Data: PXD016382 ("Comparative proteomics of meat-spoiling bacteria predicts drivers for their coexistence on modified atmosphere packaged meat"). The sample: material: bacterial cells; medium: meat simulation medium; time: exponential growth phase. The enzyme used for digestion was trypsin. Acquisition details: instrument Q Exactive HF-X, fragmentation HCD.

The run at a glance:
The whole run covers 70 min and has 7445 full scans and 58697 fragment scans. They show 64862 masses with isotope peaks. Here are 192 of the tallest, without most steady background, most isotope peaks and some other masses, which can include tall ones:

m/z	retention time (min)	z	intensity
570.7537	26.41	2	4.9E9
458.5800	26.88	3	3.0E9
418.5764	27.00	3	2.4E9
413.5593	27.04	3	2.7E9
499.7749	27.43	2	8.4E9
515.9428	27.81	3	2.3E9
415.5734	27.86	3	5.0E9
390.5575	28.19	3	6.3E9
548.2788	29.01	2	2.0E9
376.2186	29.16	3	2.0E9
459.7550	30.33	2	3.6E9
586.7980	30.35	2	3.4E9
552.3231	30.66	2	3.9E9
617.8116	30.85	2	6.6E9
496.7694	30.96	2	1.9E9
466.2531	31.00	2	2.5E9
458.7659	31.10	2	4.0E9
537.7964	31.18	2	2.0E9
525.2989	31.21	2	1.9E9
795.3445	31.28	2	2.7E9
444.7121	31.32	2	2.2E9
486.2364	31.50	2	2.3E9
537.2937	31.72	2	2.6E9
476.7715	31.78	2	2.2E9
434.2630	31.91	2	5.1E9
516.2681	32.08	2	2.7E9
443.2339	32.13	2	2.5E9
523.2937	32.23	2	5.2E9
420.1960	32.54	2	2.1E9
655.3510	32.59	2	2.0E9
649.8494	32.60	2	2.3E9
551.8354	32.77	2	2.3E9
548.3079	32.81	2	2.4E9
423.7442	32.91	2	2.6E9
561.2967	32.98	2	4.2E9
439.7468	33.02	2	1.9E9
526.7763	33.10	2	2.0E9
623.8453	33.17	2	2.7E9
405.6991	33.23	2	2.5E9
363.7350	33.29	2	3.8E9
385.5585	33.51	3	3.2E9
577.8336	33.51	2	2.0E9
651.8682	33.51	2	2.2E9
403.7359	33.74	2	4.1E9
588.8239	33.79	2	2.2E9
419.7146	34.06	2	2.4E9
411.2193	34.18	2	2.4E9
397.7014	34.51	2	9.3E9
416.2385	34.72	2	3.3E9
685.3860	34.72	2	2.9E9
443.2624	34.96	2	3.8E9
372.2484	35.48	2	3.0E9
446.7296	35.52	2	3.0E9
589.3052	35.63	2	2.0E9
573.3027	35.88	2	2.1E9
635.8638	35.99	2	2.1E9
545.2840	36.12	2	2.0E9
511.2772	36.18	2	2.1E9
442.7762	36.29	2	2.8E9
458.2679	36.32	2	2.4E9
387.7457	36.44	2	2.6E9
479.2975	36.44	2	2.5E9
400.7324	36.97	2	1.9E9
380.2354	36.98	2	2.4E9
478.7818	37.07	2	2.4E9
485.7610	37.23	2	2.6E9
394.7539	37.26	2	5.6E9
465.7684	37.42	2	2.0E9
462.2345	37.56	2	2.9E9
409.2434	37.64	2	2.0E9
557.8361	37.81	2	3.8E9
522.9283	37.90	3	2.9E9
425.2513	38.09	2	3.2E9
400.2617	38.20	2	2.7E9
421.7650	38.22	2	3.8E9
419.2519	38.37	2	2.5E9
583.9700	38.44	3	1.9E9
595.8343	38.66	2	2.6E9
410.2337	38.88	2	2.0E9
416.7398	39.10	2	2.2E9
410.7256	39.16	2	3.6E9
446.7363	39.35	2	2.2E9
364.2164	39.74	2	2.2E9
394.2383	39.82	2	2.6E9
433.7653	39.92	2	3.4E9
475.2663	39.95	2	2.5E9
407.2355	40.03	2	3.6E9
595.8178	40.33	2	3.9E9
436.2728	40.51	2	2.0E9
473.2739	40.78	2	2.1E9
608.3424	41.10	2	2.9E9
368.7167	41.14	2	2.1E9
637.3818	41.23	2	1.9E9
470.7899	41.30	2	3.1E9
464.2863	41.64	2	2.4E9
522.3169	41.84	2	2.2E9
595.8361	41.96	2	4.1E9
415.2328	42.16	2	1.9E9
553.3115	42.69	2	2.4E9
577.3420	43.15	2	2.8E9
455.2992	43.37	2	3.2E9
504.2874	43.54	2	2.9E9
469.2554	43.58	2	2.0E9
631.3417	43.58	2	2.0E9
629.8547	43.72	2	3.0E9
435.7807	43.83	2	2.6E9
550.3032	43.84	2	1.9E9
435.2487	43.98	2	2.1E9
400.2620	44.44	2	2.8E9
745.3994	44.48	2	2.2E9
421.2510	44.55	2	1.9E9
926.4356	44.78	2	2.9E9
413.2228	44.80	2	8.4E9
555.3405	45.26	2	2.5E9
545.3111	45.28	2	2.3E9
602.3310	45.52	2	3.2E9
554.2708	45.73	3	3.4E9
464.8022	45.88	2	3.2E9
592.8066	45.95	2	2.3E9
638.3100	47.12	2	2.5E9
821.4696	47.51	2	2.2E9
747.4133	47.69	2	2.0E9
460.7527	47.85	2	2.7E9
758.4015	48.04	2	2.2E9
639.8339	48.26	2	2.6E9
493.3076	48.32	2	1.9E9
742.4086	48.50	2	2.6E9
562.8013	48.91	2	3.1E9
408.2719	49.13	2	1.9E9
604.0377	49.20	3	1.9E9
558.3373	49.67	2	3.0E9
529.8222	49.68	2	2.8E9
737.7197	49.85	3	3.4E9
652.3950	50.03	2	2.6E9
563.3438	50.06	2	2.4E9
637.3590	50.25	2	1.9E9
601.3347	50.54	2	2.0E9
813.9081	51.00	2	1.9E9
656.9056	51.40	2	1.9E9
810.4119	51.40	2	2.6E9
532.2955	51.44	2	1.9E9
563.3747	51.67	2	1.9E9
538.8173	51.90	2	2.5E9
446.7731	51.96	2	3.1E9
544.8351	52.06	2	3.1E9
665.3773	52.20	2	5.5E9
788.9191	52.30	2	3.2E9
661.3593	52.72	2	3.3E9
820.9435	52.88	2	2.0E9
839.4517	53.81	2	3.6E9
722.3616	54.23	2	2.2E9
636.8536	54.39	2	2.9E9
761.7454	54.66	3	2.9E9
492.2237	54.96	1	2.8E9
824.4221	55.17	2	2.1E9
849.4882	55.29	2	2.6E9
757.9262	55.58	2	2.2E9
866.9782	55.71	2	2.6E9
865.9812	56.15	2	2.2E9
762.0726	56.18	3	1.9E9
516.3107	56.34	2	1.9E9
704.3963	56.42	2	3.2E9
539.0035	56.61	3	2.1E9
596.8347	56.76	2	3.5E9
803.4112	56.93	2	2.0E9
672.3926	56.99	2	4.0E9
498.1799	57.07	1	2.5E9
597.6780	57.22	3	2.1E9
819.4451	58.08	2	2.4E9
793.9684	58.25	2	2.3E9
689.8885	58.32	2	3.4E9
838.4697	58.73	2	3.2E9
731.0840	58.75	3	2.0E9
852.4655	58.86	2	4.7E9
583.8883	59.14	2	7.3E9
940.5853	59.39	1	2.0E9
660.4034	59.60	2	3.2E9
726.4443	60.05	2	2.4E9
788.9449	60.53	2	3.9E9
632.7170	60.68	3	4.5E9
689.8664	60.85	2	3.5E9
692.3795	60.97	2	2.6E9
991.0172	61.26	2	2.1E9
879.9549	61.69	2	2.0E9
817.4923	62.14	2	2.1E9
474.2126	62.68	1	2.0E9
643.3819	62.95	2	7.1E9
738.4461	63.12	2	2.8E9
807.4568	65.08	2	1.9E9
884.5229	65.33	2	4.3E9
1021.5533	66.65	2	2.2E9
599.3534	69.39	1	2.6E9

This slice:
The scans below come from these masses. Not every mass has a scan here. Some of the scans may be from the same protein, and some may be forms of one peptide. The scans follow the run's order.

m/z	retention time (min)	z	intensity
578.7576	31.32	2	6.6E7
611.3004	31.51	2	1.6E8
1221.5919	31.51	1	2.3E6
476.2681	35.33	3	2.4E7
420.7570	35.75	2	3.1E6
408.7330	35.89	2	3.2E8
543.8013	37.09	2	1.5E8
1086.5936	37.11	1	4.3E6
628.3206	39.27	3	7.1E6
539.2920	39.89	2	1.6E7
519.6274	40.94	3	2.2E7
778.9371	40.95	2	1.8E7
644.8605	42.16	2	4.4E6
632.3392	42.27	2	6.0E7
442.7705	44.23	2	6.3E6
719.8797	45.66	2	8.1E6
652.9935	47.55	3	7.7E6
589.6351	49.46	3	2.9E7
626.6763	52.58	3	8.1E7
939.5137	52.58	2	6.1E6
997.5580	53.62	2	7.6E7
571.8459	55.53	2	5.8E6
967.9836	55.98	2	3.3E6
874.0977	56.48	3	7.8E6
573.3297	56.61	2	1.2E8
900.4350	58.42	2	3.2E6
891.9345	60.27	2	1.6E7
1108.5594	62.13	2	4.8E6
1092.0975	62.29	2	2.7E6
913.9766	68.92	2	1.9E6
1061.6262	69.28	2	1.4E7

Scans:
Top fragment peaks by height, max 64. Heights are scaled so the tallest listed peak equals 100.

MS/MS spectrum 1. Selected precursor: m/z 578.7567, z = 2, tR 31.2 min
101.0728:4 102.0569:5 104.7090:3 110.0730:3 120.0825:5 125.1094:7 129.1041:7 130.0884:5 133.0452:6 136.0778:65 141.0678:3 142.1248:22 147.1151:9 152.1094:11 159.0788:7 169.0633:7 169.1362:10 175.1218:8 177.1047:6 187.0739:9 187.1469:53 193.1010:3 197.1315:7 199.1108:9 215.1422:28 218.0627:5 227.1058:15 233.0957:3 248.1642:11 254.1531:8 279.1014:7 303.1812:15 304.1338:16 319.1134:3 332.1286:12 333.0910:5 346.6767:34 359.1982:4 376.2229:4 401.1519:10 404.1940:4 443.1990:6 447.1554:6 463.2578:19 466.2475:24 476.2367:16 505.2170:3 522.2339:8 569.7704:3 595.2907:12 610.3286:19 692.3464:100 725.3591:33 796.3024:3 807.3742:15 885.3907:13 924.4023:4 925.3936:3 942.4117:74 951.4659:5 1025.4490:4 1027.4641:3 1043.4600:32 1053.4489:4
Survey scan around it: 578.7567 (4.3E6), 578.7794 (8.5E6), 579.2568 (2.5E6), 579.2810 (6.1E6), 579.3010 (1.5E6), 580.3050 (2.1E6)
Fragment matches:
| m/z | ion |
|---|---|
| 175.1218 | y1 |
| 303.1812 | y3 |
| 466.2475 | y4 |
| 595.2907 | y5 |
| 692.3464 | y6 |
| 346.6767 | y6++ |
| 807.3742 | y7 |
| 404.1940 | y7++ |
| 1027.4641 | y9 |
| 187.0739 | b2 |
| 169.0633 | b2-H2O |
| 332.1286 | b3-H2O |
| 447.1554 | b4-H2O |
| 102.0569 | a1 |
| 159.0788 | a2 |
| 136.0778 | immonium Y |
Best candidate: EGYDPEYGAR
Confidence: 0.99
Protein: ATP-dependent Clp protease ATP-binding subunit (CNY62_06330, A0A1D2KCM1)

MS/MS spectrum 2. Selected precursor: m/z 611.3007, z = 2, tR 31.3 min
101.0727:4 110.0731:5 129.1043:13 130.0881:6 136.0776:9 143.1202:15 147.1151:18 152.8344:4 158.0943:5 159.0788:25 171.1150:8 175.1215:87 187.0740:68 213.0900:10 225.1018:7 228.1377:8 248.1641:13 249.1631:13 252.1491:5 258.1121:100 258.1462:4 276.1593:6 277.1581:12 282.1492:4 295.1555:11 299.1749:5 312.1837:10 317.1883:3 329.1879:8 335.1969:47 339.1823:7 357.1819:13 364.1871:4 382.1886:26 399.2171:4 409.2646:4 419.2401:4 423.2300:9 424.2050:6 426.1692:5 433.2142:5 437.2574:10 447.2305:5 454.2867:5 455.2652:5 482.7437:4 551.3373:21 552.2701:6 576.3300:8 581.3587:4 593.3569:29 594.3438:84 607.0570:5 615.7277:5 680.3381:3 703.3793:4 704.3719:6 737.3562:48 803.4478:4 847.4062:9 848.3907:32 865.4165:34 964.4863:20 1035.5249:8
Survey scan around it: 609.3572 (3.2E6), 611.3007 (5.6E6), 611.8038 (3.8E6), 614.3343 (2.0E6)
Fragment matches:
| m/z | ion |
|---|---|
| 147.1151 | y1 |
| 276.1593 | y2 |
| 423.2300 | y3 |
| 552.2701 | y4 |
| 680.3381 | y5 |
| 737.3562 | y6 |
| 865.4165 | y7 |
| 433.2142 | y7++ |
| 964.4863 | y8 |
| 482.7437 | y8++ |
| 1035.5249 | y9 |
| 187.0740 | b2 |
| 258.1121 | b3 |
| 357.1819 | b4 |
| 129.1043 | y1-H2O |
| 130.0881 | y1-NH3 |
| 258.1462 | y2-H2O |
| 847.4062 | y7-H2O |
| 848.3907 | y7-NH3 |
| 424.2050 | y7-H2O++ |
| 159.0788 | a2 |
| 329.1879 | a4 |
| 143.1202 | int. AV-CO |
| 171.1150 | int. AV |
| 228.1377 | int. VQ |
| 299.1749 | int. AVQ |
| 101.0727 | immonium Q |
Best candidate: DAAVQGQEFEK
Confidence: 0.99
Protein: ATP-dependent Clp protease ATP-binding subunit (CNY62_06330, A0A1D2KCM1)

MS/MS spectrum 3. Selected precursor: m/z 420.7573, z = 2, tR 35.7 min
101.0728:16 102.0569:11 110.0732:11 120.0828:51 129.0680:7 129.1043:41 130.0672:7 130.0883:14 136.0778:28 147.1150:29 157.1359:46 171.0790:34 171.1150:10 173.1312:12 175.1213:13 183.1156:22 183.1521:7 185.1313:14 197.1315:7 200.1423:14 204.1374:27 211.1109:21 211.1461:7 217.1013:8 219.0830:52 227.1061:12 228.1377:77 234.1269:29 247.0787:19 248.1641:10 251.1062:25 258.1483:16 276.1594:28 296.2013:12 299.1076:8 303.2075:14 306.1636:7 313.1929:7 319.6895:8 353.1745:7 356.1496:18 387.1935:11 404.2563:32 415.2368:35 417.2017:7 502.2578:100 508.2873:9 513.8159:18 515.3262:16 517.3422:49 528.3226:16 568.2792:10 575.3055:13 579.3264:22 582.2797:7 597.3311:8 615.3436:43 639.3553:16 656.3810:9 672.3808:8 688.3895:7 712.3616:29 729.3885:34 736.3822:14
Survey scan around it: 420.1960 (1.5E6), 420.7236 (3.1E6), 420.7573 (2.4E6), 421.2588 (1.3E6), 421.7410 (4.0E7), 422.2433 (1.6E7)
Fragment matches:
| m/z | ion |
|---|---|
| 147.1150 | y1 |
| 204.1374 | y2 |
| 415.2368 | y4 |
| 528.3226 | y5 |
| 656.3810 | y6 |
| 185.1313 | b2 |
| 313.1929 | b3 |
| 129.1043 | y1-H2O |
| 130.0883 | y1-NH3 |
| 639.3553 | y6-NH3 |
| 157.1359 | a2 |
| 101.0728 | immonium Q |
Best candidate: ALQLPNGK
Confidence: 0.99
Protein: DUF669 domain-containing protein (CNY62_02560, A0A291C159)

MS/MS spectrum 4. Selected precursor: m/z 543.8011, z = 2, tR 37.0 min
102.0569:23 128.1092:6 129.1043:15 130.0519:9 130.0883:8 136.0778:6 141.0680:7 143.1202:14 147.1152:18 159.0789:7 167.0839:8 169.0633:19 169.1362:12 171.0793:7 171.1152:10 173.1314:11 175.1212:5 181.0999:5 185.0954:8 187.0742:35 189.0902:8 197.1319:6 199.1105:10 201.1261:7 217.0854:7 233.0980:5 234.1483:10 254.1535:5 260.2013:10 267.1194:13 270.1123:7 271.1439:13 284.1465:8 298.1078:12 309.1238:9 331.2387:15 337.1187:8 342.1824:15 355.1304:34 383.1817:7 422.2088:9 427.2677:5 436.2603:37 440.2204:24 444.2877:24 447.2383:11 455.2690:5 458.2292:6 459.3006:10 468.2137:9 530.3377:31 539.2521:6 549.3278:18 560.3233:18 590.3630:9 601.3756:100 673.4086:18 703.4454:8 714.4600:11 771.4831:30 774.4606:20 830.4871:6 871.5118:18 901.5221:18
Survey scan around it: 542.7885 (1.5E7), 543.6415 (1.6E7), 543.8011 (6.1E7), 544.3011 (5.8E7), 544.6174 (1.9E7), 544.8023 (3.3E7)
Fragment matches:
| m/z | ion |
|---|---|
| 147.1152 | y1 |
| 260.2013 | y2 |
| 331.2387 | y3 |
| 459.3006 | y4 |
| 530.3377 | y5 |
| 601.3756 | y6 |
| 714.4600 | y7 |
| 771.4831 | y8 |
| 187.0742 | b2 |
| 129.1043 | y1-H2O |
| 130.0883 | y1-NH3 |
| 169.0633 | b2-H2O |
| 298.1078 | b3-H2O |
| 355.1304 | b4-H2O |
| 468.2137 | b5-H2O |
| 539.2521 | b6-H2O |
| 102.0569 | a1 |
| 159.0789 | a2 |
| 143.1202 | int. GI-CO |
| 171.1152 | int. GI |
| 271.1439 | int. AAQ |
| 342.1824 | int. AAQA |
Best candidate: EGEGIAAQALK
Confidence: 0.99
Protein: ATP-dependent Clp protease ATP-binding subunit (CNY62_06330, A0A1D2KCM1)

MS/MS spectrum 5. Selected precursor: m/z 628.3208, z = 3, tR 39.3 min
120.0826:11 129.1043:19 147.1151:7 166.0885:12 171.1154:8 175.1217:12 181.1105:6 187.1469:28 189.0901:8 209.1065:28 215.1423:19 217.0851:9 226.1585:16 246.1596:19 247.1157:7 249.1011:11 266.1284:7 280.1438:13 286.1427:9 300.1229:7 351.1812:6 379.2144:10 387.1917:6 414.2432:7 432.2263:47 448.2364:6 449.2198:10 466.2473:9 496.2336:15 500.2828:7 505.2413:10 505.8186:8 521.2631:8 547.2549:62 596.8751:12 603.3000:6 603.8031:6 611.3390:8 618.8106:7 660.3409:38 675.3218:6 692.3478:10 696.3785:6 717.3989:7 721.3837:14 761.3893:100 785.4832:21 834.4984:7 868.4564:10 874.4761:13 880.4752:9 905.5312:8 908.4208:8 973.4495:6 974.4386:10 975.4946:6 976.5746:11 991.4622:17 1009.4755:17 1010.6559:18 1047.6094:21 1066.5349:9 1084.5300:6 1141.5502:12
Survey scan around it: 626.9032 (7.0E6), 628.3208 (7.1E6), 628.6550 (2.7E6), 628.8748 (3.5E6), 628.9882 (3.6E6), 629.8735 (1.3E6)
Fragment matches:
| m/z | ion |
|---|---|
| 175.1217 | y1 |
| 246.1596 | y2 |
| 432.2263 | y4 |
| 547.2549 | y5 |
| 660.3409 | y6 |
| 761.3893 | y7 |
| 874.4761 | y8 |
| 266.1284 | b2 |
| 379.2144 | b3 |
| 466.2473 | b4 |
| 692.3478 | b6 |
| 908.4208 | b8 |
| 1009.4755 | b9 |
| 505.2413 | b9++ |
| 249.1011 | b2-NH3 |
| 448.2364 | b4-H2O |
| 449.2198 | b4-NH3 |
| 675.3218 | b6-NH3 |
| 991.4622 | b9-H2O |
| 496.2336 | b9-H2O++ |
| 603.3000 | b11-H2O++ |
| 187.1469 | int. TI-CO |
| 189.0901 | int. TD-CO |
| 215.1423 | int. TI |
| 217.0851 | int. TD |
| 603.8031 | b11-H2O++ 13C |
Best candidate: QHISPETDTITIDGEAR
Confidence: 0.99
Protein: Pseudouridine synthase (BTBSAS_80008, A0A1D2L4C4)
Probably mixed in: IGDTFTVASSEK [z=2] - y1 147.1151, b2 171.1154, b3 286.1427, b4 387.1917, y5 521.2631, y7 721.3837, y8 868.4564, y10 1084.5300, y11 1141.5502

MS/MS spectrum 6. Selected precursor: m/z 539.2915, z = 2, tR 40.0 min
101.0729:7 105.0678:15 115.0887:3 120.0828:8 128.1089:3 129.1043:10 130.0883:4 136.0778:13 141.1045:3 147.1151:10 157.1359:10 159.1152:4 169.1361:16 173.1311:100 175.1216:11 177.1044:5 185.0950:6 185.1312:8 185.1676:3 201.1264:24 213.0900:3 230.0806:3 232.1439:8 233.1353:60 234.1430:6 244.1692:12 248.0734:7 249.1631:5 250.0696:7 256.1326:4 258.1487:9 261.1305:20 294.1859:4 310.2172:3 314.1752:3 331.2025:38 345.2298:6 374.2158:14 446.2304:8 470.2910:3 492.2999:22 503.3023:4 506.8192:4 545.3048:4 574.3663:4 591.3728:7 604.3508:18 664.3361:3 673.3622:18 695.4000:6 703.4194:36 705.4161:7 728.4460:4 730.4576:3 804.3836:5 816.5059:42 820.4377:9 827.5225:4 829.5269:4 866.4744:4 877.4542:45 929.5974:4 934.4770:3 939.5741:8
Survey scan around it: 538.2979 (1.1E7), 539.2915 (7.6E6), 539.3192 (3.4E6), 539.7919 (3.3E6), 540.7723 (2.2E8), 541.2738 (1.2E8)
Fragment matches:
| m/z | ion |
|---|---|
| 147.1151 | y1 |
| 331.2025 | y3 |
| 446.2304 | y4 |
| 545.3048 | y5 |
| 673.3622 | y7 |
| 820.4377 | y8 |
| 877.4542 | y9 |
| 201.1264 | b2 |
| 258.1487 | b3 |
| 129.1043 | y1-H2O |
| 130.0883 | y1-NH3 |
| 314.1752 | y3-NH3 |
| 173.1311 | a2 |
| 120.0828 | immonium F |
Best candidate: TVGFGAVDPSK
Confidence: 0.99
Protein: ATP-dependent Clp protease ATP-binding subunit (CNY62_06330, A0A1D2KCM1)
Probably mixed in: GSNDNVFLGR [z=2] - y1 175.1216, y2 232.1439, y3 345.2298, y4 492.2999, y5 591.3728, y6 705.4161

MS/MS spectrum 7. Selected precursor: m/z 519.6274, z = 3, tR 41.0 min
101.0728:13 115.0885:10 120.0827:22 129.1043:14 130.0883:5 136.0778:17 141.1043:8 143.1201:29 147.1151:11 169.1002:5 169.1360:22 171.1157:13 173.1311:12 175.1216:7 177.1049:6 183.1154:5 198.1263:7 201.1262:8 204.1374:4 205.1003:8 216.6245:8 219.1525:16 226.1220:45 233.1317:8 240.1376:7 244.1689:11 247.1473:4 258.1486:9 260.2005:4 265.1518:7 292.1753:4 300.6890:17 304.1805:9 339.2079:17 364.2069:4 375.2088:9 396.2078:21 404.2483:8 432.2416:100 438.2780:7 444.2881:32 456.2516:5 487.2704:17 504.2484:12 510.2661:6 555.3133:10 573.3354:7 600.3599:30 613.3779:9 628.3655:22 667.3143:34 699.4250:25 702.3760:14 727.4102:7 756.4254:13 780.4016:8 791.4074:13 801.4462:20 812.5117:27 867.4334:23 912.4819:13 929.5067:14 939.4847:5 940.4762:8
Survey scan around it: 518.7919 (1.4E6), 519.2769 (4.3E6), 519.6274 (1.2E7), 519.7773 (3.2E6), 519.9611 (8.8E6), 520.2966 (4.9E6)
Fragment matches:
| m/z | ion |
|---|---|
| 147.1151 | y1 |
| 260.2005 | y2 |
| 444.2881 | y4 |
| 573.3354 | y5 |
| 702.3760 | y6 |
| 801.4462 | y7 |
| 929.5067 | y8 |
| 304.1805 | b2 |
| 432.2416 | b3 |
| 216.6245 | b3++ |
| 265.1518 | b4++ |
| 628.3655 | b5 |
| 756.4254 | b6 |
| 129.1043 | y1-H2O |
| 130.0883 | y1-NH3 |
| 912.4819 | y8-NH3 |
| 456.2516 | y8-H2O++ |
| 404.2483 | a3 |
| 101.0728 | immonium Q |
| 120.0827 | immonium F |
Best candidate: RFQPVQVEEPSIK
Confidence: 0.99
Protein: ATP-dependent Clp protease ATP-binding subunit (CNY62_06330, A0A1D2KCM1)

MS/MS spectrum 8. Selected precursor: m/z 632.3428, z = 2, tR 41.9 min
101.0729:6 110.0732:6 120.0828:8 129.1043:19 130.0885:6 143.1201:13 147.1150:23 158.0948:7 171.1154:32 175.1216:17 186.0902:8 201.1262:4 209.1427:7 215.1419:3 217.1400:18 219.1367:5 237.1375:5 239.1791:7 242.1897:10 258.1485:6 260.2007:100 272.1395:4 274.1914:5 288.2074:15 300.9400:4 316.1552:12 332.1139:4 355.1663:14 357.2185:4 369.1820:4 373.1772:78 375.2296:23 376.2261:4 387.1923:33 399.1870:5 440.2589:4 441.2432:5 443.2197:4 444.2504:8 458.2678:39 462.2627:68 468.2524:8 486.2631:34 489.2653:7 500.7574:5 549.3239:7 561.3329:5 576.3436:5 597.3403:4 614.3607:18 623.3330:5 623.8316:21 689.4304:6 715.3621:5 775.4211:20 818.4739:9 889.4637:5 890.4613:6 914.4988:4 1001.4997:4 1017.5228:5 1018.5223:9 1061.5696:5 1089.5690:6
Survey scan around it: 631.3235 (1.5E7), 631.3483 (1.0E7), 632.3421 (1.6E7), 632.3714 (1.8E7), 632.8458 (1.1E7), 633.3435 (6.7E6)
Fragment matches:
| m/z | ion |
|---|---|
| 175.1216 | y1 |
| 549.3239 | y4 |
| 775.4211 | y6 |
| 186.0902 | b2 |
| 489.2653 | b4 |
| 715.3621 | b6 |
| 1089.5690 | b9 |
| 272.1395 | y2-NH3 |
| 914.4988 | y7-NH3 |
| 1061.5696 | y8-NH3 |
| 158.0948 | a2 |
| 623.3330 | parent-H2O++ |
| 623.8316 | parent-NH3++ |
| 120.0828 | immonium F |
Best candidate: NAFRPEFLNR
Confidence: 0.90
Protein: ATP-dependent Clp protease ATP-binding subunit (CNY62_06330, A0A1D2KCM1)
Probably mixed in: ESDIELTVAGTK [z=2] - y1 147.1150, b3 332.1139, y4 376.2261, y6 576.3436, y7 689.4304, y8 818.4739

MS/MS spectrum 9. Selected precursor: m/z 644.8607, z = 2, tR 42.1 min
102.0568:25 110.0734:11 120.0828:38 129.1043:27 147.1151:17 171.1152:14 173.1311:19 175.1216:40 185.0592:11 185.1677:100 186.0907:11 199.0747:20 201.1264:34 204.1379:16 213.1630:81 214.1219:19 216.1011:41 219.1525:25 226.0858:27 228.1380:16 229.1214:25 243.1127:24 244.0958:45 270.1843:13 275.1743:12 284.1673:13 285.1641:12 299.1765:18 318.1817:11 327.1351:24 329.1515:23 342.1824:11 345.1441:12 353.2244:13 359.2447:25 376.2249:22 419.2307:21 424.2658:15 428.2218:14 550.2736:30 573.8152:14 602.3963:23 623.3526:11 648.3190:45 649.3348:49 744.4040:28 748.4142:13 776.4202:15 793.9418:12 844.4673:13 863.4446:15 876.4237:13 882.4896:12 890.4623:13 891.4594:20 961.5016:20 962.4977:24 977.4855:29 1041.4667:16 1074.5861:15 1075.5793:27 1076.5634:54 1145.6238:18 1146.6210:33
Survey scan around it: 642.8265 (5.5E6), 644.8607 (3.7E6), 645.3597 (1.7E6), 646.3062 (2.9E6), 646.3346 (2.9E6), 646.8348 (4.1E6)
Fragment matches:
| m/z | ion |
|---|---|
| 147.1151 | y1 |
| 204.1379 | y2 |
| 318.1817 | y3 |
| 419.2307 | y4 |
| 550.2736 | y5 |
| 748.4142 | y7 |
| 863.4446 | y8 |
| 977.4855 | y9 |
| 1076.5634 | y10 |
| 213.1630 | b2 |
| 129.1043 | y1-H2O |
| 623.3526 | b6-NH3 |
| 185.1677 | a2 |
| 329.1515 | int. VND |
| 428.2218 | int. VVND |
Best candidate: IVVNDVVMTNGK
Confidence: 0.99
Protein: Pseudouridine synthase (BTBSAS_80008, A0A1D2L4C4)
Probably mixed in: NETVGNAVALANKPNFDR [z=3] - y1 175.1216, b2 244.0958, b3 345.1441, y5 648.3190, y6 776.4202, y7 890.4623, y8 961.5016, y9 1074.5861, y10 1145.6238

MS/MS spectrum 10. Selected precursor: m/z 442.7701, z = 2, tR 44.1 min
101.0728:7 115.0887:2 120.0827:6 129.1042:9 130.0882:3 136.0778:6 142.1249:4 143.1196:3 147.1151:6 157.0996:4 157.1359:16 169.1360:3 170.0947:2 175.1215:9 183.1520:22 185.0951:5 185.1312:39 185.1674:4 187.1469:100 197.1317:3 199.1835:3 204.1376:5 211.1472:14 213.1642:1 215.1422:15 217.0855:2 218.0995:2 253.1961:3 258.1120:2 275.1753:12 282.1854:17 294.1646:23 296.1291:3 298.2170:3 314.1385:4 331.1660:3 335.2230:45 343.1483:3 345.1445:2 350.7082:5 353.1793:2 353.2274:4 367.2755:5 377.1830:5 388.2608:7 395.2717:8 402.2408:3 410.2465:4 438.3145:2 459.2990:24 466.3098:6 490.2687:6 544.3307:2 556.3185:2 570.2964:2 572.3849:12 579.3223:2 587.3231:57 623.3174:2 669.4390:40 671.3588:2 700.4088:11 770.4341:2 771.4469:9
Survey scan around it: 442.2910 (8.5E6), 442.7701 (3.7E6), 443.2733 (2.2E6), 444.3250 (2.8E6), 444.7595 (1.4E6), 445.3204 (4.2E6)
Fragment matches:
| m/z | ion |
|---|---|
| 175.1215 | y1 |
| 377.1830 | y3 |
| 490.2687 | y4 |
| 587.3231 | y5 |
| 294.1646 | y5++ |
| 700.4088 | y6 |
| 350.7082 | y6++ |
| 771.4469 | y7 |
| 185.1312 | b2 |
| 298.2170 | b3 |
| 395.2717 | b4 |
| 570.2964 | y5-NH3 |
| 157.1359 | a2 |
| 367.2755 | a4 |
| 282.1854 | int. ALP |
Best candidate: IALPLSDR
Confidence: 0.99
Protein: DNA-binding response regulator (lytT, A0A1D2LYM7)
Probably mixed in: TIPLAIAGK [z=2] - y1 147.1151, y2 204.1376, b2 215.1422, y3 275.1753, y4 388.2608, y5 459.2990, y6 572.3849, y7 669.4390

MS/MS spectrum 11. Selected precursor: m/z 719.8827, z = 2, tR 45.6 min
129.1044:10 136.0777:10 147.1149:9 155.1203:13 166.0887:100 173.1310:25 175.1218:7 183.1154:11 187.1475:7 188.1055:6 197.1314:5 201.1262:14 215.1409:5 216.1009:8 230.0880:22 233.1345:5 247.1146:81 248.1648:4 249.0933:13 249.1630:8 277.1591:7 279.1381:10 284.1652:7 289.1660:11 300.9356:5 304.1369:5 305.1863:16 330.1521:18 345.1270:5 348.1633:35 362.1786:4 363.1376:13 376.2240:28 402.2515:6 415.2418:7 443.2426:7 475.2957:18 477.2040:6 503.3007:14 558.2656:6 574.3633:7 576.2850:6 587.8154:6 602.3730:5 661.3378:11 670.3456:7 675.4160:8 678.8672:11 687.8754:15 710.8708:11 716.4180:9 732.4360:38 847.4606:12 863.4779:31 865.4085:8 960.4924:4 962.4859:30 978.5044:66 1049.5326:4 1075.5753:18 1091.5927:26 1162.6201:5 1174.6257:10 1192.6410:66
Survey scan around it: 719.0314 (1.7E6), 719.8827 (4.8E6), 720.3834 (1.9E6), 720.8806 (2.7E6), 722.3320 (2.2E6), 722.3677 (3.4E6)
Fragment matches:
| m/z | ion |
|---|---|
| 147.1149 | y1 |
| 248.1648 | y2 |
| 305.1863 | y3 |
| 376.2240 | y4 |
| 475.2957 | y5 |
| 574.3633 | y6 |
| 675.4160 | y7 |
| 732.4360 | y8 |
| 863.4779 | y9 |
| 978.5044 | y10 |
| 1091.5927 | y11 |
| 1192.6410 | y12 |
| 670.3456 | y13++ |
| 247.1146 | b2 |
| 348.1633 | b3 |
| 129.1044 | y1-H2O |
| 960.4924 | y10-H2O |
| 1174.6257 | y12-H2O |
| 587.8154 | y12-H2O++ |
| 661.3378 | y13-H2O++ |
| 183.1154 | b2-CH4SO |
| 284.1652 | b3-CH4SO |
| 330.1521 | b3-H2O |
| 443.2426 | b4-H2O |
| 558.2656 | b5-H2O |
| 687.8754 | parent-CH4SO++ |
| 710.8708 | parent-H2O++ |
| 173.1310 | int. TV-CO |
| 187.1475 | int. TL-CO |
| 197.1314 | int. TL-H2O |
| 201.1262 | int. TV |
| 215.1409 | int. TL |
| 249.0933 | int. M[+15.9949]T |
| 362.1786 | int. M[+15.9949]TL |
Best candidate: VM[+15.9949]TLDMGTVVAGTK
Confidence: 0.90
Protein: ATP-dependent Clp protease ATP-binding subunit (CNY62_06330, A0A1D2KCM1)
Probably mixed in: NTM[+15.9949]IDMNVTLGGR [z=2] - y1 175.1218, b2 216.1009, y3 289.1660, b3 363.1376, y4 402.2515, y5 503.3007, y6 602.3730, y7 716.4180, y8 847.4606, y9 962.4859, y10 1075.5753

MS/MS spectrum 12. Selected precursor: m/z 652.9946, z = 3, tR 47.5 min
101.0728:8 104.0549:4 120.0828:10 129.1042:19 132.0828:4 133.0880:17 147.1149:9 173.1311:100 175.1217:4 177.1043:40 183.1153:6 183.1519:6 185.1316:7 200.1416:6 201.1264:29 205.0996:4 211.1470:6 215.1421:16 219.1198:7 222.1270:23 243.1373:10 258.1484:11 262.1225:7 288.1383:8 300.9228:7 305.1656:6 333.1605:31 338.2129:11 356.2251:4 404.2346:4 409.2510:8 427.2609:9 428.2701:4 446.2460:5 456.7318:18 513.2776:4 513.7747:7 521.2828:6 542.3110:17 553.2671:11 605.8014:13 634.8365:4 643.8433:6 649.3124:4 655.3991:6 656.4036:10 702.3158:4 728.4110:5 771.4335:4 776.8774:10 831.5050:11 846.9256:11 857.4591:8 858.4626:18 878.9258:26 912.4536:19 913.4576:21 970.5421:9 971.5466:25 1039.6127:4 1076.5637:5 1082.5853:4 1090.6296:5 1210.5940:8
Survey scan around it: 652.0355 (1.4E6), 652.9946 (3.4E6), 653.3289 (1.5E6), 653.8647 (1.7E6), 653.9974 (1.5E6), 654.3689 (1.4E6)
Relative to scan 6, this peptide measures about 879.39 Da heavier. The peaks in common include scan 6's b2, b3 and y1. Shifted by that mass: scan 6's y3 to 1210.5940 (y10 here).
Fragment matches:
| m/z | ion |
|---|---|
| 147.1149 | y1 |
| 521.2828 | y4 |
| 1210.5940 | y10 |
| 605.8014 | y10++ |
| 776.8774 | y14++ |
| 878.9258 | y16++ |
| 201.1264 | b2 |
| 258.1484 | b3 |
| 129.1042 | y1-H2O |
| 846.9256 | y16-CH4SO++ |
| 183.1153 | b2-H2O |
| 913.4576 | b10-H2O |
| 173.1311 | a2 |
| 262.1225 | int. GFG |
| 333.1605 | int. GFGA |
| 101.0728 | immonium Q |
| 104.0549 | immonium M |
| 120.0828 | immonium F |
Best candidate: TVGFGAVDPSKDFDVM[+15.9949]QK
Confidence: 0.90
Protein: ATP-dependent Clp protease ATP-binding subunit (CNY62_06330, A0A1D2KCM1)

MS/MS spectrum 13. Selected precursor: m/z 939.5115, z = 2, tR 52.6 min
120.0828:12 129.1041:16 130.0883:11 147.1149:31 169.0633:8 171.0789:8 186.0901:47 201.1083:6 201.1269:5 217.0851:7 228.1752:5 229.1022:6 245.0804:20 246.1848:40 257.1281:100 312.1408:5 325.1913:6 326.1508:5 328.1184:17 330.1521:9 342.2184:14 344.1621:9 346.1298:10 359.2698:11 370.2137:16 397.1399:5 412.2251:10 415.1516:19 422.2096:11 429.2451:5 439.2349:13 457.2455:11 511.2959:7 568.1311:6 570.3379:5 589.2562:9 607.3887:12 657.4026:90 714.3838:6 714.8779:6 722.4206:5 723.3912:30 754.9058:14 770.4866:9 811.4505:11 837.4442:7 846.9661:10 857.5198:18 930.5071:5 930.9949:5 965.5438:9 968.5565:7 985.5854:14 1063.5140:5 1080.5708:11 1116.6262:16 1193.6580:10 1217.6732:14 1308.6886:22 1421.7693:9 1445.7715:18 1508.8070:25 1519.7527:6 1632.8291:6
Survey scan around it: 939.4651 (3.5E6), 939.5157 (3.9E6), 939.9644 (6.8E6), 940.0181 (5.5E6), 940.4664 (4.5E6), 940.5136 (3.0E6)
Fragment matches:
| m/z | ion |
|---|---|
| 147.1149 | y1 |
| 246.1848 | y2 |
| 359.2698 | y3 |
| 607.3887 | y5 |
| 722.4206 | y6 |
| 837.4442 | y7 |
| 965.5438 | y8 |
| 1080.5708 | y9 |
| 1193.6580 | y10 |
| 1308.6886 | y11 |
| 1421.7693 | y12 |
| 1508.8070 | y13 |
| 754.9058 | y13++ |
| 811.4505 | y14++ |
| 846.9661 | y15++ |
| 186.0901 | b2 |
| 257.1281 | b3 |
| 370.2137 | b4 |
| 457.2455 | b5 |
| 570.3379 | b6 |
| 1519.7527 | b14 |
| 1632.8291 | b15 |
| 129.1041 | y1-H2O |
| 130.0883 | y1-NH3 |
| 228.1752 | y2-H2O |
| 169.0633 | b2-NH3 |
| 439.2349 | b5-H2O |
| 342.2184 | a4 |
| 930.5071 | parent-H2O++ |
| 930.9949 | parent-NH3++ |
| 201.1269 | int. IS |
| 217.0851 | int. DT |
| 120.0828 | immonium F |
Best candidate: GQAISIDLDKDDTFIVK
Confidence: 0.99
Protein: ATP-dependent Clp protease ATP-binding subunit (CNY62_06330, A0A1D2KCM1)

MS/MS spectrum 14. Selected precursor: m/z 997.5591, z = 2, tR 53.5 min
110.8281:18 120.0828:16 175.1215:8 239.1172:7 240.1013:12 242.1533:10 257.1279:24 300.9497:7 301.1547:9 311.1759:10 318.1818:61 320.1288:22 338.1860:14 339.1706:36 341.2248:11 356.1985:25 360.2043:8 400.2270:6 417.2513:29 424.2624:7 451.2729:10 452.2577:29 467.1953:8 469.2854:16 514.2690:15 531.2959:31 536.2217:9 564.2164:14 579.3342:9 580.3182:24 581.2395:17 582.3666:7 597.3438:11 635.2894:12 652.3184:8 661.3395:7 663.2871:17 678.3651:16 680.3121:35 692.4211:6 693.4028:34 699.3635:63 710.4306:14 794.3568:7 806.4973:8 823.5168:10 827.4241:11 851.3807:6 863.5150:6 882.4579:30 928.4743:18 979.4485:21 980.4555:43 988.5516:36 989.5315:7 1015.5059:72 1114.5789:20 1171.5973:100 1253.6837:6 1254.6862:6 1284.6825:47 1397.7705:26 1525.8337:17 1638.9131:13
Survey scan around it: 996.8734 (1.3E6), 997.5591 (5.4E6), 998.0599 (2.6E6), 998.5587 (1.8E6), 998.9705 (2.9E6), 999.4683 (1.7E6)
Fragment matches:
| m/z | ion |
|---|---|
| 175.1215 | y1 |
| 360.2043 | y3 |
| 699.3635 | y6 |
| 827.4241 | y7 |
| 928.4743 | y8 |
| 1015.5059 | y9 |
| 1114.5789 | y10 |
| 1171.5973 | y11 |
| 1284.6825 | y12 |
| 1397.7705 | y13 |
| 1525.8337 | y14 |
| 1638.9131 | y15 |
| 257.1279 | b2 |
| 356.1985 | b3 |
| 469.2854 | b4 |
| 597.3438 | b5 |
| 710.4306 | b6 |
| 823.5168 | b7 |
| 239.1172 | b2-H2O |
| 240.1013 | b2-NH3 |
| 338.1860 | b3-H2O |
| 339.1706 | b3-NH3 |
| 451.2729 | b4-H2O |
| 452.2577 | b4-NH3 |
| 579.3342 | b5-H2O |
| 580.3182 | b5-NH3 |
| 692.4211 | b6-H2O |
| 693.4028 | b6-NH3 |
| 863.5150 | b8-NH3 |
| 988.5516 | parent-H2O++ |
| 242.1533 | int. LQ |
| 341.2248 | int. QVL |
Best candidate: QQVLQLLGVSTQPNQANR
Confidence: 0.99
Protein: ATP-dependent Clp protease ATP-binding subunit (CNY62_06330, A0A1D2KCM1)

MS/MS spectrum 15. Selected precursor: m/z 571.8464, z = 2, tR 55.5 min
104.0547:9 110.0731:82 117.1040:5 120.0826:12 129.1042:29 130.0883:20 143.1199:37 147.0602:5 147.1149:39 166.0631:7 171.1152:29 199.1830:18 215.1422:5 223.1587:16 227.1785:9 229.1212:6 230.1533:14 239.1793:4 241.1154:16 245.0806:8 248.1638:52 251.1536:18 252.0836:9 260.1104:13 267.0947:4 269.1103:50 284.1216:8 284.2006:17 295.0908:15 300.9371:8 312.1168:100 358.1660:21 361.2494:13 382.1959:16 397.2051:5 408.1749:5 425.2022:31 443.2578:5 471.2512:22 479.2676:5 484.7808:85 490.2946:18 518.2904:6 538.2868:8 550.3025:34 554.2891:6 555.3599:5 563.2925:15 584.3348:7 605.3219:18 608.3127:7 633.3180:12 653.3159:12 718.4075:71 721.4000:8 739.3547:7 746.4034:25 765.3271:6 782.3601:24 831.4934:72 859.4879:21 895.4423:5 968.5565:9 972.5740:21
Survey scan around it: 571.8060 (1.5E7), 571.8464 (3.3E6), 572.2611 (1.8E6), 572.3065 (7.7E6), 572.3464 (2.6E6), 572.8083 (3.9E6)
Fragment matches:
| m/z | ion |
|---|---|
| 147.1149 | y1 |
| 518.2904 | y4 |
| 633.3180 | y5 |
| 746.4034 | y6 |
| 859.4879 | y7 |
| 972.5740 | y8 |
| 171.1152 | b2 |
| 284.2006 | b3 |
| 129.1042 | y1-H2O |
| 130.0883 | y1-NH3 |
| 143.1199 | a2 |
Best candidate: AVLLLDEIEK
Confidence: 0.99
Protein: ATP-dependent Clp protease ATP-binding subunit (CNY62_06330, A0A1D2KCM1)

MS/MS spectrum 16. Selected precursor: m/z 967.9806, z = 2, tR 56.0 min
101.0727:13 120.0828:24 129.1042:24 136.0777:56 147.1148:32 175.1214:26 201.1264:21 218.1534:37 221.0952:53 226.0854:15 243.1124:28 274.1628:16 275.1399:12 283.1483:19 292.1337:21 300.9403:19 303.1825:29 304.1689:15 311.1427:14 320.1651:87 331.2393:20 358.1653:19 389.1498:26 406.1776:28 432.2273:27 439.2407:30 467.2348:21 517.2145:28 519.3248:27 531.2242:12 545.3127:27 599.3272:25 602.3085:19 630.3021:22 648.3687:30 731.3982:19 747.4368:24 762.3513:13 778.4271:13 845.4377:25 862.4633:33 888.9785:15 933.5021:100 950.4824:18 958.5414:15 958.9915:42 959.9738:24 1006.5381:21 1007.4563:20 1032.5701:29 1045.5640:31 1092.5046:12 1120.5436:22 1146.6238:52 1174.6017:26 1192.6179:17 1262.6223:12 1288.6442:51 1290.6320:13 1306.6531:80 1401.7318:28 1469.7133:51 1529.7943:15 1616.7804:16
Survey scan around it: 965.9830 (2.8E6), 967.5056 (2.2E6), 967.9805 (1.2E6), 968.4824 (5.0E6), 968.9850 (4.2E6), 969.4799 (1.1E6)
Fragment matches:
| m/z | ion |
|---|---|
| 175.1214 | y1 |
| 303.1825 | y2 |
| 432.2273 | y3 |
| 545.3127 | y4 |
| 731.3982 | y5 |
| 845.4377 | y6 |
| 1045.5640 | y8 |
| 1174.6017 | y9 |
| 1288.6442 | y10 |
| 1401.7318 | y11 |
| 1529.7943 | y12 |
| 243.1124 | b2 |
| 406.1776 | b3 |
| 226.0854 | b2-NH3 |
| 389.1498 | b3-NH3 |
| 517.2145 | b4-NH3 |
| 630.3021 | b5-NH3 |
| 101.0727 | a1 |
| 136.0777 | immonium Y |
Best candidate: QNYQLNESLNWLEQR
Confidence: 0.90
Protein: DNA-binding response regulator (lytT, A0A1D2LYM7)

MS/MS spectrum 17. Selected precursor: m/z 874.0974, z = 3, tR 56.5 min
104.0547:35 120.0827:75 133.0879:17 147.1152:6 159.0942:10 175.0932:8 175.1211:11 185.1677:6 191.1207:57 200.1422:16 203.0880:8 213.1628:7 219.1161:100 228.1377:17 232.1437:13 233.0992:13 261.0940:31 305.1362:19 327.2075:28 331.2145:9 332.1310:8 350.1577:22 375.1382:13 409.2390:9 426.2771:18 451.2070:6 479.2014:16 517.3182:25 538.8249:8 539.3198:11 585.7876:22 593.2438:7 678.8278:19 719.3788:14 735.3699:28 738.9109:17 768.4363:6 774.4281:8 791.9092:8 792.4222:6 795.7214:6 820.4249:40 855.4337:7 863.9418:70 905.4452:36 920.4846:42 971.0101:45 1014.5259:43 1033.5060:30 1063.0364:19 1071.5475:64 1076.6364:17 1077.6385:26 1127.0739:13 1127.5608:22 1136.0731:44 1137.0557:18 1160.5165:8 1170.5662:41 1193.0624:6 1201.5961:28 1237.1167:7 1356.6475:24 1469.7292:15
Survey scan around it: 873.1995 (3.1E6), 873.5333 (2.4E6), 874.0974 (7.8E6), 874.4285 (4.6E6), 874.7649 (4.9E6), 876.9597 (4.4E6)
Fragment matches:
| m/z | ion |
|---|---|
| 175.1211 | y1 |
| 232.1437 | y2 |
| 331.2145 | y3 |
| 517.3182 | y5 |
| 719.3788 | y7 |
| 905.4452 | y9 |
| 1033.5060 | y10 |
| 1170.5662 | y11 |
| 585.7876 | y11++ |
| 1356.6475 | y12 |
| 678.8278 | y12++ |
| 1469.7292 | y13 |
| 735.3699 | y13++ |
| 791.9092 | y14++ |
| 820.4249 | y15++ |
| 863.9418 | y16++ |
| 920.4846 | y17++ |
| 971.0101 | y18++ |
| 1014.5259 | y19++ |
| 1071.5475 | y20++ |
| 1136.0731 | y21++ |
| 1201.5961 | y22++ |
| 1237.1167 | y23++ |
| 219.1161 | b2 |
| 350.1577 | b3 |
| 479.2014 | b4 |
| 593.2438 | b5 |
| 855.4337 | y16-NH3++ |
| 1063.0364 | y20-NH3++ |
| 1127.0739 | y21-H2O++ |
| 1127.5608 | y21-NH3++ |
| 191.1207 | a2 |
| 451.2070 | a4 |
| 175.0932 | int. AM-CO |
| 203.0880 | int. AM |
| 233.0992 | int. ME-CO |
| 261.0940 | int. ME |
| 332.1310 | int. AME |
| 375.1382 | int. MEN |
| 104.0547 | immonium M |
| 120.0827 | immonium F |
| 159.0942 | immonium W |
Best candidate: FAMENSTLSGILWHQGESDSVVGR
Confidence: 0.99
Protein: Sialate O-acetylesterase (CNY62_00495, A0A1D2LYL3)

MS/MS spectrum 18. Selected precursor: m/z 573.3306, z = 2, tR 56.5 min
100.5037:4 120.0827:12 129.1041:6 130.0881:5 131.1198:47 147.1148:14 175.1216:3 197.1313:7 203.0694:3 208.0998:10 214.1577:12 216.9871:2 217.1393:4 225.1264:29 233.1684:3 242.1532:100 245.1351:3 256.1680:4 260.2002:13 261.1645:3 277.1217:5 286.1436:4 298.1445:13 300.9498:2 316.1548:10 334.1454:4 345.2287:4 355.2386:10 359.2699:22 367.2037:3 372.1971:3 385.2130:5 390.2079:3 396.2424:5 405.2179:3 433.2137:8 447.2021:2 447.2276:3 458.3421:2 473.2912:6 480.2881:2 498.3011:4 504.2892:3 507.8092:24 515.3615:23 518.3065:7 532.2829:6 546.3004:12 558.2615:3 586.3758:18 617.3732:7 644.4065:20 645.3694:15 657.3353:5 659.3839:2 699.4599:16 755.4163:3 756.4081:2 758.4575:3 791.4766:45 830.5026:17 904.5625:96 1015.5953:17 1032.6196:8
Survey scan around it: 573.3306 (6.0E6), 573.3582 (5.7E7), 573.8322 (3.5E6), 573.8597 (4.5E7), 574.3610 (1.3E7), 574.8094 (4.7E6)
Fragment matches:
| m/z | ion |
|---|---|
| 175.1216 | y1 |
| 345.2287 | y3 |
| 473.2912 | y4 |
| 586.3758 | y5 |
| 699.4599 | y6 |
| 830.5026 | y7 |
| 203.0694 | b2 |
| 316.1548 | b3 |
| 447.2021 | b4 |
| 298.1445 | b3-H2O |
Best candidate: DSIMILQGLR
Confidence: 0.90
Protein: ATP-dependent Clp protease ATP-binding subunit (CNY62_06330, A0A1D2KCM1)

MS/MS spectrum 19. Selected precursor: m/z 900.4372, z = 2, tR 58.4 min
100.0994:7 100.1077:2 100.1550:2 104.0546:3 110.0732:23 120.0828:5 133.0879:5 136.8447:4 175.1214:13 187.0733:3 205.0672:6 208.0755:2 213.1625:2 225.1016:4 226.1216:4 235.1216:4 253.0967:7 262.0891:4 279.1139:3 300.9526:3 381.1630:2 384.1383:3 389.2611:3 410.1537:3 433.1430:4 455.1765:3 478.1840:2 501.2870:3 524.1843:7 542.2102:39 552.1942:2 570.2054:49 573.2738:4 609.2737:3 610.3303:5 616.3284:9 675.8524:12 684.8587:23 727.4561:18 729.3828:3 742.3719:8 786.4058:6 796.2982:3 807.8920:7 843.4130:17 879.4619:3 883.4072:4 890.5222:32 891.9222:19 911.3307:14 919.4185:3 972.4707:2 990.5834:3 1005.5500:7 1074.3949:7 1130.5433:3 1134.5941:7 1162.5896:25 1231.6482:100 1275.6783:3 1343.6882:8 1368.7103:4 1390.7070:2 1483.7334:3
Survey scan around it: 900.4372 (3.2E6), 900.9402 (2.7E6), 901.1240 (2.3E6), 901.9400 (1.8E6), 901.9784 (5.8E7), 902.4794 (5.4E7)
Fragment matches:
| m/z | ion |
|---|---|
| 175.1214 | y1 |
| 879.4619 | y7 |
| 1162.5896 | y10 |
| 1275.6783 | y11 |
| 1390.7070 | y12 |
| 205.0672 | b2 |
| 262.0891 | b3 |
| 524.1843 | b5 |
| 573.2738 | b6-CH4SO |
| 104.0546 | immonium M |
| 120.0828 | immonium F |
Best candidate: M[+15.9949]GGFDLPADLELGEYR as its M+1 isotope
Confidence: 0.75
Protein: Pseudouridine synthase (BTBSAS_80008, A0A1D2L4C4), if the peptide is right

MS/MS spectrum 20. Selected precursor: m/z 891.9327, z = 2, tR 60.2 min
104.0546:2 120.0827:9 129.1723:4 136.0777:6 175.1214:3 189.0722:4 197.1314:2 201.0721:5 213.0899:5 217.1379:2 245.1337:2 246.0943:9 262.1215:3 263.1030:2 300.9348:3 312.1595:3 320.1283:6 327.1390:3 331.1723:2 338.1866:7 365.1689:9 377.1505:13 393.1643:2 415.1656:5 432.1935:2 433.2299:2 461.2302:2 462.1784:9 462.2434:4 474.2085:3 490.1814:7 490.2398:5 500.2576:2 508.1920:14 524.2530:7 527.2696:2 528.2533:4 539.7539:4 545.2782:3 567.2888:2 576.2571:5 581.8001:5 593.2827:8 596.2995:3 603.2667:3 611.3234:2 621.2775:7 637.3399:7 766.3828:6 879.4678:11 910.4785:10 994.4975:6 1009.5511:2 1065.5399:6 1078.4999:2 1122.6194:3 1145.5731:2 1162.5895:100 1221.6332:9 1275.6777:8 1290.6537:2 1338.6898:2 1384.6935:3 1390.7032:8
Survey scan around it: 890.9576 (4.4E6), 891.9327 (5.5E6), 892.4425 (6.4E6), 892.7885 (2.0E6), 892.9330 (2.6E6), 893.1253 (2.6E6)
Fragment matches:
| m/z | ion |
|---|---|
| 175.1214 | y1 |
| 338.1866 | y2 |
| 524.2530 | y4 |
| 637.3399 | y5 |
| 766.3828 | y6 |
| 879.4678 | y7 |
| 994.4975 | y8 |
| 1065.5399 | y9 |
| 1162.5895 | y10 |
| 581.8001 | y10++ |
| 1275.6777 | y11 |
| 1390.7032 | y12 |
| 189.0722 | b2 |
| 246.0943 | b3 |
| 393.1643 | b4 |
| 508.1920 | b5 |
| 621.2775 | b6 |
| 1145.5731 | y10-NH3 |
| 490.1814 | b5-H2O |
| 603.2667 | b6-H2O |
| 365.1689 | a4 |
| 593.2827 | a6 |
| 262.1215 | int. GGF |
| 320.1283 | int. GFD |
| 377.1505 | int. GGFD |
| 104.0546 | immonium M |
| 120.0827 | immonium F |
| 136.0777 | immonium Y |
Best candidate: MGGFDLPADLELGEYR
Confidence: 0.99
Protein: Pseudouridine synthase (BTBSAS_80008, A0A1D2L4C4)

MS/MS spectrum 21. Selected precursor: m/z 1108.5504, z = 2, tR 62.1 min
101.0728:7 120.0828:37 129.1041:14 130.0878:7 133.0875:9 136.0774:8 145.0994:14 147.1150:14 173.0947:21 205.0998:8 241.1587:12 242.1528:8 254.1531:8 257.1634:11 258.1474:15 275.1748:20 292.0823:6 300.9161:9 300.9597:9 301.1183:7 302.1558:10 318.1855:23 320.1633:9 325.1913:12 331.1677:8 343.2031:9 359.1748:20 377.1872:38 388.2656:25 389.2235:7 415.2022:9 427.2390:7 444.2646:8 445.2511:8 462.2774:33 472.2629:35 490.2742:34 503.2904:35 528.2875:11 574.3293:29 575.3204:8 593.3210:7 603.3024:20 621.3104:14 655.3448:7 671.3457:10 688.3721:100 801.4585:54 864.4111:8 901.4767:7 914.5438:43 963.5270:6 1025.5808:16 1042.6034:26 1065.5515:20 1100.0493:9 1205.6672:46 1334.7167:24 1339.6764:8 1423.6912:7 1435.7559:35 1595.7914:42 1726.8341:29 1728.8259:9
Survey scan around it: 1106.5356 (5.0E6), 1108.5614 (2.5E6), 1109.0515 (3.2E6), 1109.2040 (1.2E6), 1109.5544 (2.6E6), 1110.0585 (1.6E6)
Fragment matches:
| m/z | ion |
|---|---|
| 147.1150 | y1 |
| 275.1748 | y2 |
| 388.2656 | y3 |
| 503.2904 | y4 |
| 574.3293 | y5 |
| 688.3721 | y6 |
| 801.4585 | y7 |
| 914.5438 | y8 |
| 1042.6034 | y9 |
| 1205.6672 | y10 |
| 1334.7167 | y11 |
| 1435.7559 | y12 |
| 1595.7914 | y13 |
| 1726.8341 | y14 |
| 173.0947 | b2 |
| 320.1633 | b3 |
| 377.1872 | b4 |
| 490.2742 | b5 |
| 621.3104 | b6 |
| 129.1041 | y1-H2O |
| 130.0878 | y1-NH3 |
| 257.1634 | y2-H2O |
| 258.1474 | y2-NH3 |
| 671.3457 | y6-NH3 |
| 1025.5808 | y9-NH3 |
| 302.1558 | b3-H2O |
| 359.1748 | b4-H2O |
| 472.2629 | b5-H2O |
| 603.3024 | b6-H2O |
| 145.0994 | a2 |
| 462.2774 | a5 |
| 593.3210 | a6 |
| 1100.0493 | parent-NH3++ |
| 205.0998 | int. FG |
| 242.1528 | int. QL |
| 292.0823 | int. MC[+57.0215] |
| 301.1183 | int. NAD |
| 318.1855 | int. FGL |
| 389.2235 | int. AFGL |
| 101.0728 | immonium Q |
| 120.0828 | immonium F |
| 136.0774 | immonium Y |
Best candidate: TAFGLMC[+57.0215]TEYQLINADLQK
Confidence: 0.90
Protein: Sialate O-acetylesterase (CNY62_00495, A0A1D2LYL3)

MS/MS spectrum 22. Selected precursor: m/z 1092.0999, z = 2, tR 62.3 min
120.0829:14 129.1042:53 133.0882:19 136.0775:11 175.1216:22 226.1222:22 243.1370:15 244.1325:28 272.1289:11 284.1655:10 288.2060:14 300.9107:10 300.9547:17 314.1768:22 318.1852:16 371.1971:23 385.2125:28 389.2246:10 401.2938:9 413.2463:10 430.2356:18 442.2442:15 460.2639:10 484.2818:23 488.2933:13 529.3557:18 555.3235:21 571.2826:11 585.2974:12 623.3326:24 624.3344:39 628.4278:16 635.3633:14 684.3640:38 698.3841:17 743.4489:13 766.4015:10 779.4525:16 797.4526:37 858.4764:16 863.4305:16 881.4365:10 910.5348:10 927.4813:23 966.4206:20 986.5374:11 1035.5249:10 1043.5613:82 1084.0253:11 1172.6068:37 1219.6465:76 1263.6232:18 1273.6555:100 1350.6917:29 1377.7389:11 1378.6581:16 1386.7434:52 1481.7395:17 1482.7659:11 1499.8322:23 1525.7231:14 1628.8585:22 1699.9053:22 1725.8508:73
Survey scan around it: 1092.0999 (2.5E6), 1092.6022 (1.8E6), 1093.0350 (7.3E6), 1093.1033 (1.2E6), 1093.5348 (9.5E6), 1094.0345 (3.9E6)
Fragment matches:
| m/z | ion |
|---|---|
| 175.1216 | y1 |
| 288.2060 | y2 |
| 401.2938 | y3 |
| 529.3557 | y4 |
| 628.4278 | y5 |
| 743.4489 | y6 |
| 858.4764 | y7 |
| 986.5374 | y8 |
| 1043.5613 | y9 |
| 1172.6068 | y10 |
| 1273.6555 | y11 |
| 1386.7434 | y12 |
| 1499.8322 | y13 |
| 1628.8585 | y14 |
| 1699.9053 | y15 |
| 243.1370 | b2 |
| 314.1768 | b3 |
| 385.2125 | b4 |
| 484.2818 | b5 |
| 555.3235 | b6 |
| 684.3640 | b7 |
| 797.4526 | b8 |
| 910.5348 | b9 |
| 272.1289 | int. EAA |
| 371.1971 | int. EAAV |
| 413.2463 | int. VAEL |
Best candidate: IEAAVAELITEGQDDVQIIR
Confidence: 0.99
Protein: ATP-dependent Clp protease ATP-binding subunit (CNY62_06330, A0A1D2KCM1)

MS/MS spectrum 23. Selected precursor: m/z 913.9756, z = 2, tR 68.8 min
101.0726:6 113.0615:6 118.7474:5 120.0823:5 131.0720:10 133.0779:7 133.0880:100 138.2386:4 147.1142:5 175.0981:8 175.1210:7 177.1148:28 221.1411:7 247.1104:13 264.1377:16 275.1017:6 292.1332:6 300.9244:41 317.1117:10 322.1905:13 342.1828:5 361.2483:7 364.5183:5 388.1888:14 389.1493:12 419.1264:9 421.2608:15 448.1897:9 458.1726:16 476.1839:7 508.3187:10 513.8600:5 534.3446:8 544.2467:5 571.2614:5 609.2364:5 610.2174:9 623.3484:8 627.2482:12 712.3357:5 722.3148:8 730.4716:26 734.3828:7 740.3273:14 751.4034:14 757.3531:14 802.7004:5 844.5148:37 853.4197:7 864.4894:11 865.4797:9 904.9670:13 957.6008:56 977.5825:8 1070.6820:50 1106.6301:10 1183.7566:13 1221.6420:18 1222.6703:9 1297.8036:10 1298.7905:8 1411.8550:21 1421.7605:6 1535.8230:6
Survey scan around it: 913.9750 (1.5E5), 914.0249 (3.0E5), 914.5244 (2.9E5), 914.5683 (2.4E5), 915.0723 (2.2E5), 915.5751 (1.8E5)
Fragment matches:
| m/z | ion |
|---|---|
| 147.1142 | y1 |
| 361.2483 | y3 |
| 508.3187 | y4 |
| 623.3484 | y5 |
| 751.4034 | y6 |
| 864.4894 | y7 |
| 977.5825 | y8 |
| 1106.6301 | y9 |
| 1221.6420 | y10 |
| 1421.7605 | y12 |
| 1535.8230 | y13 |
| 292.1332 | b2 |
| 734.3828 | y6-NH3 |
| 275.1017 | b2-NH3 |
| 389.1493 | b3-NH3 |
| 476.1839 | b4-NH3 |
| 101.0726 | a1 |
| 264.1377 | a2 |
| 904.9670 | parent-H2O++ |
| 120.0823 | immonium F |
Best candidate: QYNSLDELLQDFTLK
Confidence: 0.99
Protein: DUF669 domain-containing protein (CNY62_02560, A0A291C159)

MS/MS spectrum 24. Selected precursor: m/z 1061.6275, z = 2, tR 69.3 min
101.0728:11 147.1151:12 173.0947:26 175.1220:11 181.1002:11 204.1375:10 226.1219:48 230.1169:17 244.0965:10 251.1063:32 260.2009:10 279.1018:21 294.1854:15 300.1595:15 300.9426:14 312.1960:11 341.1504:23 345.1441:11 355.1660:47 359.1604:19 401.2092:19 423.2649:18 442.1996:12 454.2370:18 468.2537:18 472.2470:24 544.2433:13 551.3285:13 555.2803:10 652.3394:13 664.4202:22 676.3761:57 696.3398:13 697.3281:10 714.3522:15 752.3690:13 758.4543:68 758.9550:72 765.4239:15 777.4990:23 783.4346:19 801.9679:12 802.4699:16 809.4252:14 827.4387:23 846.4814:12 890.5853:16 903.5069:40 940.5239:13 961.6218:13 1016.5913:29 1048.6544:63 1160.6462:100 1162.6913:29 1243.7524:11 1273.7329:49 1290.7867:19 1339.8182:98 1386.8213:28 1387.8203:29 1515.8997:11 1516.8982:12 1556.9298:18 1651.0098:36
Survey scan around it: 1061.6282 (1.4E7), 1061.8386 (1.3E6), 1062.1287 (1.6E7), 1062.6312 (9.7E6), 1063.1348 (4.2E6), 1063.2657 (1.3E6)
Fragment matches:
| m/z | ion |
|---|---|
| 147.1151 | y1 |
| 204.1375 | y2 |
| 676.3761 | y6 |
| 846.4814 | y8 |
| 903.5069 | y9 |
| 1016.5913 | y10 |
| 1339.8182 | y13 |
| 1651.0098 | y16 |
| 173.0947 | b2 |
| 401.2092 | b4 |
| 472.2470 | b5 |
| 783.4346 | b8 |
| 454.2370 | b5-H2O |
| 652.3394 | b7-H2O |
| 765.4239 | b8-H2O |
| 294.1854 | int. PTL-H2O |
| 300.1595 | int. ALD |
| 312.1960 | int. PTL |
Best candidate: TALDAPTLPLIIGGLPDFLGK
Confidence: 0.99
Protein: Sialate O-acetylesterase (CNY62_00495, A0A1D2LYL3)

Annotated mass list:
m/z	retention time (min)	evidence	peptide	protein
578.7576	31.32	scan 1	EGYDPEYGAR	ATP-dependent Clp protease ATP-binding subunit (A0A1D2KCM1)
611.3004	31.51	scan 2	DAAVQGQEFEK	ATP-dependent Clp protease ATP-binding subunit (A0A1D2KCM1)
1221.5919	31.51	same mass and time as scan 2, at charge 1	DAAVQGQEFEK	ATP-dependent Clp protease ATP-binding subunit (A0A1D2KCM1)
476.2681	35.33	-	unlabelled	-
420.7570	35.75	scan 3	ALQLPNGK	DUF669 domain-containing protein (A0A291C159)
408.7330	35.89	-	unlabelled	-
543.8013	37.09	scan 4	EGEGIAAQALK	ATP-dependent Clp protease ATP-binding subunit (A0A1D2KCM1)
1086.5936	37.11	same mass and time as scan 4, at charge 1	EGEGIAAQALK	ATP-dependent Clp protease ATP-binding subunit (A0A1D2KCM1)
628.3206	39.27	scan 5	QHISPETDTITIDGEAR	Pseudouridine synthase (A0A1D2L4C4)
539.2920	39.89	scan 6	TVGFGAVDPSK	ATP-dependent Clp protease ATP-binding subunit (A0A1D2KCM1)
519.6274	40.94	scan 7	RFQPVQVEEPSIK	ATP-dependent Clp protease ATP-binding subunit (A0A1D2KCM1)
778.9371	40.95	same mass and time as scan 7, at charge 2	RFQPVQVEEPSIK	ATP-dependent Clp protease ATP-binding subunit (A0A1D2KCM1)
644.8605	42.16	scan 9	IVVNDVVMTNGK	Pseudouridine synthase (A0A1D2L4C4)
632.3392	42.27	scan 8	NAFRPEFLNR	ATP-dependent Clp protease ATP-binding subunit (A0A1D2KCM1)
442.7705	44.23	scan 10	IALPLSDR	lytT
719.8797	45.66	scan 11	VM[+15.9949]TLDMGTVVAGTK	ATP-dependent Clp protease ATP-binding subunit (A0A1D2KCM1)
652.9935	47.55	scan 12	TVGFGAVDPSKDFDVM[+15.9949]QK	ATP-dependent Clp protease ATP-binding subunit (A0A1D2KCM1)
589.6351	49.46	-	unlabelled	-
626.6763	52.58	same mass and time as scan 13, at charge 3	GQAISIDLDKDDTFIVK	ATP-dependent Clp protease ATP-binding subunit (A0A1D2KCM1)
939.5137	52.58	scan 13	GQAISIDLDKDDTFIVK	ATP-dependent Clp protease ATP-binding subunit (A0A1D2KCM1)
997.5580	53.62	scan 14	QQVLQLLGVSTQPNQANR	ATP-dependent Clp protease ATP-binding subunit (A0A1D2KCM1)
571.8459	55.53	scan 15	AVLLLDEIEK	ATP-dependent Clp protease ATP-binding subunit (A0A1D2KCM1)
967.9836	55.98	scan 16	QNYQLNESLNWLEQR	lytT
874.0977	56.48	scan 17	FAMENSTLSGILWHQGESDSVVGR	Sialate O-acetylesterase (A0A1D2LYL3)
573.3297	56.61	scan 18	DSIMILQGLR	ATP-dependent Clp protease ATP-binding subunit (A0A1D2KCM1)
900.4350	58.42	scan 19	M[+15.9949]GGFDLPADLELGEYR as its M+1 isotope (uncertain)	Pseudouridine synthase (A0A1D2L4C4), if the peptide is right
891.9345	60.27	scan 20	MGGFDLPADLELGEYR	Pseudouridine synthase (A0A1D2L4C4)
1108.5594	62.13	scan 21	TAFGLMC[+57.0215]TEYQLINADLQK	Sialate O-acetylesterase (A0A1D2LYL3)
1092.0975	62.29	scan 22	IEAAVAELITEGQDDVQIIR	ATP-dependent Clp protease ATP-binding subunit (A0A1D2KCM1)
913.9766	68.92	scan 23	QYNSLDELLQDFTLK	DUF669 domain-containing protein (A0A291C159)
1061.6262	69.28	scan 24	TALDAPTLPLIIGGLPDFLGK	Sialate O-acetylesterase (A0A1D2LYL3)

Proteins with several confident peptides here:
- Scans 1, 2, 4, 6, 7, 8, 11, 12, 13, 14, 15, 18 and 22: 13 peptides of ATP-dependent Clp protease ATP-binding subunit (CNY62_06330, A0A1D2KCM1). These scans cover residues 41-51, 60-79, 136-153, 238-251, 332-354, 427-437, 611-620, 669-686, 694-703, 753-762 and 788-804 of its 833 residues.
- Scans 3 and 23: 2 peptides of DUF669 domain-containing protein (CNY62_02560, A0A291C159). These scans cover residues 81-103 of its 168 residues.
- Scans 5, 9 and 20: 3 peptides of Pseudouridine synthase (BTBSAS_80008, A0A1D2L4C4). These scans cover residues 27-55 and 210-225 of its 238 residues. Scan 19 may belong here too.
- Scans 10 and 16: 2 peptides of DNA-binding response regulator (lytT, A0A1D2LYM7). These scans cover residues 135-142 and 168-182 of its 239 residues.
- Scans 17, 21 and 24: 3 peptides of Sialate O-acetylesterase (CNY62_00495, A0A1D2LYL3). These scans cover residues 104-127 and 144-183 of its 282 residues.